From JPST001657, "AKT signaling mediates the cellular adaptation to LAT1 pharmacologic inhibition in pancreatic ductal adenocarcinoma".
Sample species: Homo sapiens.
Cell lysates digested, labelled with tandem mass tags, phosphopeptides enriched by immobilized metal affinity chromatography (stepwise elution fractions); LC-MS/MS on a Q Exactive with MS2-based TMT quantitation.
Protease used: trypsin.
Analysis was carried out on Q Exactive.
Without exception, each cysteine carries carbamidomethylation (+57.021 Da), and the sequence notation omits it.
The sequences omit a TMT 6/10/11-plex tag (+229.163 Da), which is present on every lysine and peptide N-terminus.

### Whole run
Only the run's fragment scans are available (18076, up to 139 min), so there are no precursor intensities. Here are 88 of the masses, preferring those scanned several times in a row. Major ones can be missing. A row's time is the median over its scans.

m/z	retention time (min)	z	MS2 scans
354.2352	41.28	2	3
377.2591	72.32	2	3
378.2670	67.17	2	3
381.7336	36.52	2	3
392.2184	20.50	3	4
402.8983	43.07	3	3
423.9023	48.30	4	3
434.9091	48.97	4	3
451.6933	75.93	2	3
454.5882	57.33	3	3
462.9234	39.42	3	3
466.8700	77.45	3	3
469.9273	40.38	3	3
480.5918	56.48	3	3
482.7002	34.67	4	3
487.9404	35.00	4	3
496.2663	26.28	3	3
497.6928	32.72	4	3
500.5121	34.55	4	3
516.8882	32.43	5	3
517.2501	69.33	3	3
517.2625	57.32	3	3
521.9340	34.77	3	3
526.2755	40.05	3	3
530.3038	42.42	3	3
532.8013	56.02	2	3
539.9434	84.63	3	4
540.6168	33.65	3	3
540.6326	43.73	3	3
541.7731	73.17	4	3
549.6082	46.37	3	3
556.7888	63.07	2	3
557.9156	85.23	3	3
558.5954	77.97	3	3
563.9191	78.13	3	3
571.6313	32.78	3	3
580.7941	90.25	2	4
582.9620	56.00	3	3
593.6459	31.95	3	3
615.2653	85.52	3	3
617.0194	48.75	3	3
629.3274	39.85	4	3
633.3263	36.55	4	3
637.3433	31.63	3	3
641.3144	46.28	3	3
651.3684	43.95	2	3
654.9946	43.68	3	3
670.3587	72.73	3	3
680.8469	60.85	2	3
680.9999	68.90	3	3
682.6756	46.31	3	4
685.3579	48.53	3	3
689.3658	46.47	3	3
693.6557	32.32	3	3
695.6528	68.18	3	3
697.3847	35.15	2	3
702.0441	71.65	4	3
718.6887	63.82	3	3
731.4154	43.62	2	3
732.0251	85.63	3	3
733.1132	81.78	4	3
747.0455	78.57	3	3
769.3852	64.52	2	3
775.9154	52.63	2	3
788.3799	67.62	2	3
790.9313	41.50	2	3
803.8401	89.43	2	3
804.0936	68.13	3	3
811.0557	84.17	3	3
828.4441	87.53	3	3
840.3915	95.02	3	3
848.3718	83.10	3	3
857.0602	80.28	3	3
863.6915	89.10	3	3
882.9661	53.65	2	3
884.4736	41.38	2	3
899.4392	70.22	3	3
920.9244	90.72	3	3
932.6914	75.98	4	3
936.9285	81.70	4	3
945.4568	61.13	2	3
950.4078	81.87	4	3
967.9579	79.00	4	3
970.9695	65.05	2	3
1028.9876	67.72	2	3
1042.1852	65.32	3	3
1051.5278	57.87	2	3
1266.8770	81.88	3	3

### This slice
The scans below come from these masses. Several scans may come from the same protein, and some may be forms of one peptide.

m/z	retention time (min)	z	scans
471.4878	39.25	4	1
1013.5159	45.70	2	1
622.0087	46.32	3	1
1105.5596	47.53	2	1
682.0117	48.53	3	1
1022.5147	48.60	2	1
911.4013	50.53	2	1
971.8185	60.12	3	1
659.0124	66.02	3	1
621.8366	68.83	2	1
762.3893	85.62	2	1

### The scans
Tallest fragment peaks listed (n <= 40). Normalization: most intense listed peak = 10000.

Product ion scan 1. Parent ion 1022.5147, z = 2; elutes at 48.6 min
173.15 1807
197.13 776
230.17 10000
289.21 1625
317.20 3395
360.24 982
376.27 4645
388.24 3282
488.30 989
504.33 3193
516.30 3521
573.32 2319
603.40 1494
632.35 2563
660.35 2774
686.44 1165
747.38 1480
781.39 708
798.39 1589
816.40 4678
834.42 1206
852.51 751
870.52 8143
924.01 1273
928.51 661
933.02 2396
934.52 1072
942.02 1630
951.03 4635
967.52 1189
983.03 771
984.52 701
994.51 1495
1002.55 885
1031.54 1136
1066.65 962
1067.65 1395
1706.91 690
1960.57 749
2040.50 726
Proposed sequence: SAQGSSS[Phospho]PVPSM[Oxidation]VQK (0.80); else SAQGSSSPVPS[Phospho]M[Oxidation]VQK (0.15)
Protein: Nuclear pore complex protein Nup214 (NUP214, P35658)
Fragment assignments, taking the likeliest candidate:
  230.17 tag ion
  870.52 y6-CH4SO
  816.40 b7-H3PO4
  376.27 y1
  516.30 b3
  317.20 b1
  388.24 b2
  504.33 y2
  660.35 b5
  632.35 a5
  573.32 b4
  289.21 a1
  603.40 y3
  747.38 b6
  686.44 y4-CH4SO
  934.52 y6
  488.30 a3
  360.24 a2
  1066.65 y8-CH4SO
  197.13 PV internal

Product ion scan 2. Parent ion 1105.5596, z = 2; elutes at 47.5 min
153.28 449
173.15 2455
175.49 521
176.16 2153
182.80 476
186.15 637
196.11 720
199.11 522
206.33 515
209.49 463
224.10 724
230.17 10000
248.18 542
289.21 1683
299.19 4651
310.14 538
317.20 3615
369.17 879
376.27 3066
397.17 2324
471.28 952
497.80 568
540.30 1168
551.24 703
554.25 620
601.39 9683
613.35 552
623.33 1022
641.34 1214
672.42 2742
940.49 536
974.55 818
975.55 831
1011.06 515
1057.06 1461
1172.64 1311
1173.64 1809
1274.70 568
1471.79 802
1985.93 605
Proposed sequence: S[Phospho]PGSTPTTPTSSQAPQK (0.80); else SPGST[Phospho]PTTPTSSQAPQK (0.10); else SPGS[Phospho]TPTTPTSSQAPQK (0.10)
Protein: Nuclear pore complex protein Nup214 (NUP214, P35658)
Fragment assignments, taking the likeliest candidate:
  230.17 tag ion
  601.39 y3
  376.27 y1
  672.42 y4
  397.17 b1
  1173.64 y9 isotope
  1172.64 y9
  641.34 b5-H3PO4
  540.30 b4-H3PO4
  369.17 a1
  975.55 y7 isotope
  974.55 y7
  1471.79 y12
  551.24 b3
  940.49 b8-H3PO4

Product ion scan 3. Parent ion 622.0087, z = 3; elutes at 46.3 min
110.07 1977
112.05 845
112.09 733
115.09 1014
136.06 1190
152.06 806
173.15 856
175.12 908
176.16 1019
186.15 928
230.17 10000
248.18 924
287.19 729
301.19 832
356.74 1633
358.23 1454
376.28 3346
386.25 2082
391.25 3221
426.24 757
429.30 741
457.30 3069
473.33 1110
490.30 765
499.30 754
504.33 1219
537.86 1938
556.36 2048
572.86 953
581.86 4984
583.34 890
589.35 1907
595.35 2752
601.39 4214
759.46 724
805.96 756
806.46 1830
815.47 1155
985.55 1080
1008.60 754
Proposed sequence: GAVVRS[Phospho]PEGTPQK (0.99)
Protein: Zinc finger C3HC-type protein 1 (ZC3HC1, Q86WB0)
Fragment assignments:
  230.17 tag ion
  601.39 y3
  376.28 y1
  391.25 b6-H3PO4 2+
  457.30 b3
  556.36 b4
  589.35 parent-H3PO4 3+
  356.74 b5 2+
  358.23 b2
  504.33 y2
  985.55 y7
  301.19 y3 2+
  429.30 a3
  112.09 immonium R-NH3
  287.19 b1
  759.46 y5

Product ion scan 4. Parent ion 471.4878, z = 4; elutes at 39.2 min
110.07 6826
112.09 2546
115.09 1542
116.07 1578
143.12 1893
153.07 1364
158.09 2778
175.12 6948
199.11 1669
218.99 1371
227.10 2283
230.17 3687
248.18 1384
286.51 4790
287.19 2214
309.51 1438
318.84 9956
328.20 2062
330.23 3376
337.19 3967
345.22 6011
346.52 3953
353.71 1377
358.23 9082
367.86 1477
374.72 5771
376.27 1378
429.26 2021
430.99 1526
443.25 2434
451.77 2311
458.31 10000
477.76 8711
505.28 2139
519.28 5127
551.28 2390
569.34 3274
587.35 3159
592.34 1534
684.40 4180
Proposed sequence: GAPHRHS[Phospho]M[Oxidation]PELGLR (0.99)
Protein: Prickle planar cell polarity protein 3 (PRICKLE3, O43900)
Fragment assignments:
  458.31 y4
  358.23 b2
  477.76 b7-H3PO4 2+
  175.12 y1
  110.07 immonium H
  345.22 y3
  374.72 b5 2+
  684.40 y6
  230.17 tag ion
  330.23 a2
  569.34 y5-H2O
  587.35 y5
  158.09 y1-NH3
  112.09 immonium R-NH3
  443.25 b6 2+
  551.28 b8-H3PO4 2+
  227.10 PE internal
  287.19 b1
  328.20 y3-NH3
  199.11 PE-CO internal
  592.34 b4

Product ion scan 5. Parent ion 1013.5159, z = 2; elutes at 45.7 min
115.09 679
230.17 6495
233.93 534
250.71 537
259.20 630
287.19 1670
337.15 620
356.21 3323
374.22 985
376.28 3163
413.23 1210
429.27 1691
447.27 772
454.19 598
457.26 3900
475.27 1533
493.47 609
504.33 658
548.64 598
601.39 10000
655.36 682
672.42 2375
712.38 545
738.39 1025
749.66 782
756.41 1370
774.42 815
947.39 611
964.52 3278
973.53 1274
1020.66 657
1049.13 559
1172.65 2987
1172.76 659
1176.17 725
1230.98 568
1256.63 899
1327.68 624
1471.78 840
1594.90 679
Proposed sequence: GSTPTT[Phospho]PTSSQAPQK (0.40); else GSTPT[Phospho]TPTSSQAPQK (0.25); else GST[Phospho]PTTPTSSQAPQK (0.05); else GSTPTTPTSS[Phospho]QAPQK (0.05)
Protein: Nuclear pore complex protein Nup214 (NUP214, P35658), if the peptide is right
Fragment assignments, taking the likeliest candidate:
  601.39 y3
  230.17 tag ion
  457.26 b3-H2O
  356.21 b2-H2O
  964.52 parent-H3PO4 2+
  376.28 y1
  1172.65 y9
  672.42 y4
  287.19 b1
  475.27 b3
  756.41 b6-H3PO4
  374.22 b2
  1256.63 b11-H3PO4
  447.27 a3
  655.36 b5-H2O
  504.33 y2
  259.20 a1
  1327.68 b12-H3PO4

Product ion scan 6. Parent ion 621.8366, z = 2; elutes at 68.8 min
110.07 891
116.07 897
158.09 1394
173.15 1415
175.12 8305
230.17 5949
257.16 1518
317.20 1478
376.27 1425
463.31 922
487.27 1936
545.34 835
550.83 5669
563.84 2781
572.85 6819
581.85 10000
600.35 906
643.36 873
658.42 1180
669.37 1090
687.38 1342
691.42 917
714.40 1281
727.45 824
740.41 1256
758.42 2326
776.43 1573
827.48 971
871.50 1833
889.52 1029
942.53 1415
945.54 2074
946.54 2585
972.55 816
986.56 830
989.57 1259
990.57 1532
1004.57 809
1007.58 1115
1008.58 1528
Proposed sequence: STS[Phospho]LSALVR (0.90); else ST[Phospho]SLSALVR (0.10)
Protein: DENN domain-containing protein 4C (DENND4C, Q5VZ89)
Fragment assignments, taking the likeliest candidate:
  175.12 y1
  572.85 parent-H3PO4 2+
  230.17 tag ion
  758.42 b6-H3PO4
  487.27 b3-H3PO4
  871.50 b7-H3PO4
  257.16 y2-NH3
  317.20 b1
  158.09 y1-NH3
  687.38 b5-H3PO4
  658.42 y6
  600.35 b4-H3PO4
  545.34 y5
  727.45 y7-H3PO4

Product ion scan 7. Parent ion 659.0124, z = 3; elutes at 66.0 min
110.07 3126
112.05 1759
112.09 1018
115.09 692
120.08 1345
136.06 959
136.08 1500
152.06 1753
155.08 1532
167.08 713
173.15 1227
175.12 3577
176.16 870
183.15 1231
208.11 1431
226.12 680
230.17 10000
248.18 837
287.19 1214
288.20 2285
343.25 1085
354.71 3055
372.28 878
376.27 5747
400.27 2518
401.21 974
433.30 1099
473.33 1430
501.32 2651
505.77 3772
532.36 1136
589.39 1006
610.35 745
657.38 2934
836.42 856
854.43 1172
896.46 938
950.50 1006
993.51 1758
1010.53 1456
Proposed sequence: GLTSS[Phospho]PIPGLEGRPER (0.65); else GLTS[Phospho]SPIPGLEGRPER (0.30)
Protein: Zinc finger C3HC-type protein 1 (ZC3HC1, Q86WB0)
Fragment assignments, taking the likeliest candidate:
  230.17 tag ion
  505.77 y9 2+
  175.12 y1
  657.38 b5-H3PO4
  501.32 b3
  400.27 b2
  993.51 y9-NH3
  1010.53 y9
  473.33 a3
  287.19 b1
  112.09 immonium R-NH3
  401.21 y3
  896.46 y8-NH3
  372.28 a2

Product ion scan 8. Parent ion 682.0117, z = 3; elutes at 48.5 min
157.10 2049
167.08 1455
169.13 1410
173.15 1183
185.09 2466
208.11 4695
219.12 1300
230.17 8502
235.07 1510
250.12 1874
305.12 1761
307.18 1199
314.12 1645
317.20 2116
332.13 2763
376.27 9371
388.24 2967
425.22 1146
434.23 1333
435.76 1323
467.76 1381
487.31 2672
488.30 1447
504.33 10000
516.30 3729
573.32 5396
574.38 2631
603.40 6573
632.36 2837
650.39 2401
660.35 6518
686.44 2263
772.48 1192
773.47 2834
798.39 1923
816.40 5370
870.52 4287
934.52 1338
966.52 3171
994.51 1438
Proposed sequence: SAQGSSS[Phospho]PVPSM[Oxidation]VQK (0.75); else SAQGSS[Phospho]SPVPSM[Oxidation]VQK (0.20)
Protein: Nuclear pore complex protein Nup214 (NUP214, P35658)
Fragment assignments, taking the likeliest candidate:
  504.33 y2
  376.27 y1
  230.17 tag ion
  603.40 y3
  660.35 b5
  573.32 b4
  816.40 b7-H3PO4
  870.52 y6-CH4SO
  516.30 b3
  388.24 b2
  632.36 a5
  773.47 y5-CH4SO
  332.13 PSM[Oxidation] internal
  487.31 y2-NH3
  185.09 PS internal
  686.44 y4-CH4SO
  317.20 b1
  157.10 PS-CO internal
  314.12 PSM[Oxidation]-H2O internal
  235.07 SM[Oxidation] internal
  167.08 PS-H2O internal
  488.30 a3
  467.76 y6 2+
  934.52 y6
  435.76 y6-CH4SO 2+

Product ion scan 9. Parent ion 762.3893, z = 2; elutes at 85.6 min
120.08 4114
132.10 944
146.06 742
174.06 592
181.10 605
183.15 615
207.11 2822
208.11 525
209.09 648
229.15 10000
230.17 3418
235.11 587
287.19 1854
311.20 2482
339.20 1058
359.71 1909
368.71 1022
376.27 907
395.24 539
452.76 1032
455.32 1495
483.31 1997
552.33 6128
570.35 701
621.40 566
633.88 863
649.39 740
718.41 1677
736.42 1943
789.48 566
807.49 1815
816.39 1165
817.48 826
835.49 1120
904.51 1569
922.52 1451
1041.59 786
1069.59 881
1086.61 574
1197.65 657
Proposed sequence: GPVS[Phospho]PSVSFQPL (0.90); else GPVSPS[Phospho]VSFQPL (0.10)
Protein: Mitochondrial antiviral-signaling protein (MAVS, Q7Z434)
Fragment assignments, taking the likeliest candidate:
  229.15 y2
  552.33 b4-H3PO4
  120.08 immonium F
  230.17 tag ion
  207.11 SF-CO internal
  483.31 b3
  736.42 b6-H3PO4
  287.19 b1
  455.32 a3
  922.52 b8-H3PO4
  816.39 b6-H2O
  835.49 b7-H3PO4
  339.20 y3-H2O
  132.10 y1
  1069.59 b9-H3PO4
  649.39 b5-H3PO4
  1197.65 b10-H3PO4
  235.11 SF internal

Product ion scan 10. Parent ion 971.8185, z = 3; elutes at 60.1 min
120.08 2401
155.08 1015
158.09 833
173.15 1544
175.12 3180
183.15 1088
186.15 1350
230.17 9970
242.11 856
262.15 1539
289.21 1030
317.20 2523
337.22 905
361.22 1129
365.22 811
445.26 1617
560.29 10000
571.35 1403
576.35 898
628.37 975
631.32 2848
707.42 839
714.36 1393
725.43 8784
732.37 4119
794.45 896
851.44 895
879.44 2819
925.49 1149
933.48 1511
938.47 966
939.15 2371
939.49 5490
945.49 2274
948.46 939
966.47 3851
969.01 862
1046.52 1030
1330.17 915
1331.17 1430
Proposed sequence: SQDATFSPGSEQAEKS[Phospho]PGPIVSR (0.99)
Protein: Zinc finger C3HC-type protein 1 (ZC3HC1, Q86WB0)
Fragment assignments:
  560.29 b3
  230.17 tag ion
  725.43 y7
  939.49 parent-H3PO4 3+ isotope
  732.37 b5
  966.47 b7
  175.12 y1
  631.32 b4
  879.44 b6
  317.20 b1
  120.08 immonium F
  939.15 parent-H3PO4 3+
  445.26 b2
  262.15 y2
  571.35 y5
  714.36 b5-H2O
  925.49 y16-H3PO4 2+
  361.22 y3
  289.21 a1
  155.08 PG internal
  628.37 y6
  938.47 a7
  948.46 b7-H2O
  576.35 y9-H3PO4 2+
  794.45 y8-H3PO4
  851.44 a6
  969.01 y17-H3PO4 2+
  242.11 SPG internal
  707.42 y7-H2O
  158.09 y1-NH3
  365.22 PGPI internal

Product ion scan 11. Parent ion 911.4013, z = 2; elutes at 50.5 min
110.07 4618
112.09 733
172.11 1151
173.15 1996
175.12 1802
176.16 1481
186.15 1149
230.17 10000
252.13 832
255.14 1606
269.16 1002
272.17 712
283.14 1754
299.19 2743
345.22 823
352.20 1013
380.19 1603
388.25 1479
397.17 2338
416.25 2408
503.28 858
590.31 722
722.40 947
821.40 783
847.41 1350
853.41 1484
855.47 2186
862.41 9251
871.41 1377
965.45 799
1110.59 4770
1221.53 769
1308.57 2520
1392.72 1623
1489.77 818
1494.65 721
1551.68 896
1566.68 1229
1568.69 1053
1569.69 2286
Proposed sequence: WSSSGSGSGSGSGS[Phospho]LGR (0.35); else WSSSGSGSGS[Phospho]GSGSLGR (0.25); else WSSSGSGSGSGS[Phospho]GSLGR (0.25)
Protein: Palmitoyltransferase ZDHHC18 (ZDHHC18, Q9NUE0)
Fragment assignments, taking the likeliest candidate:
  230.17 tag ion
  862.41 parent-H3PO4 2+
  1308.57 y16-H3PO4
  416.25 b1
  175.12 y1
  380.19 y9-H3PO4 2+
  388.25 a1
  503.28 b2
  345.22 y3
  965.45 b8
  821.40 b6
  1221.53 y15-H3PO4
  112.09 immonium R-NH3
  590.31 b3

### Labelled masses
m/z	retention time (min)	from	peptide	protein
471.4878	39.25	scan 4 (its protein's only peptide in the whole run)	GAPHRHS[Phospho]M[Oxidation]PELGLR	PRICKLE3 (rests on one peptide)
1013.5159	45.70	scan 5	GSTPTT[Phospho]PTSSQAPQK (only a guess)	NUP214, if the peptide is right
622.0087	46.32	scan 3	GAVVRS[Phospho]PEGTPQK	ZC3HC1
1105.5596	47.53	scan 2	S[Phospho]PGSTPTTPTSSQAPQK (site uncertain)	NUP214
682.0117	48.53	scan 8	SAQGSSS[Phospho]PVPSM[Oxidation]VQK (site uncertain)	NUP214
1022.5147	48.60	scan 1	SAQGSSS[Phospho]PVPSM[Oxidation]VQK (site uncertain)	NUP214
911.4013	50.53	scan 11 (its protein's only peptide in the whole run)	WSSSGSGSGSGSGS[Phospho]LGR (site uncertain)	ZDHHC18 (rests on one peptide)
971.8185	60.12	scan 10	SQDATFSPGSEQAEKS[Phospho]PGPIVSR	ZC3HC1
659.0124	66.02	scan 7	GLTSS[Phospho]PIPGLEGRPER (site uncertain)	ZC3HC1
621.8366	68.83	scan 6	STS[Phospho]LSALVR (site uncertain)	DENND4C
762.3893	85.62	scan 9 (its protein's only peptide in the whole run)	GPVS[Phospho]PSVSFQPL (site uncertain)	MAVS (rests on one peptide)

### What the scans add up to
- Scans 1, 2 and 8: 2 peptides of Nuclear pore complex protein Nup214 (NUP214, P35658). These scans cover residues 430-446 and 651-665 of its 2090 residues. Scan 5 may belong here too.
- Scans 3, 7 and 10: 3 peptides of Zinc finger C3HC-type protein 1 (ZC3HC1, Q86WB0). These scans cover residues 19-31, 299-314 and 329-351 of its 502 residues.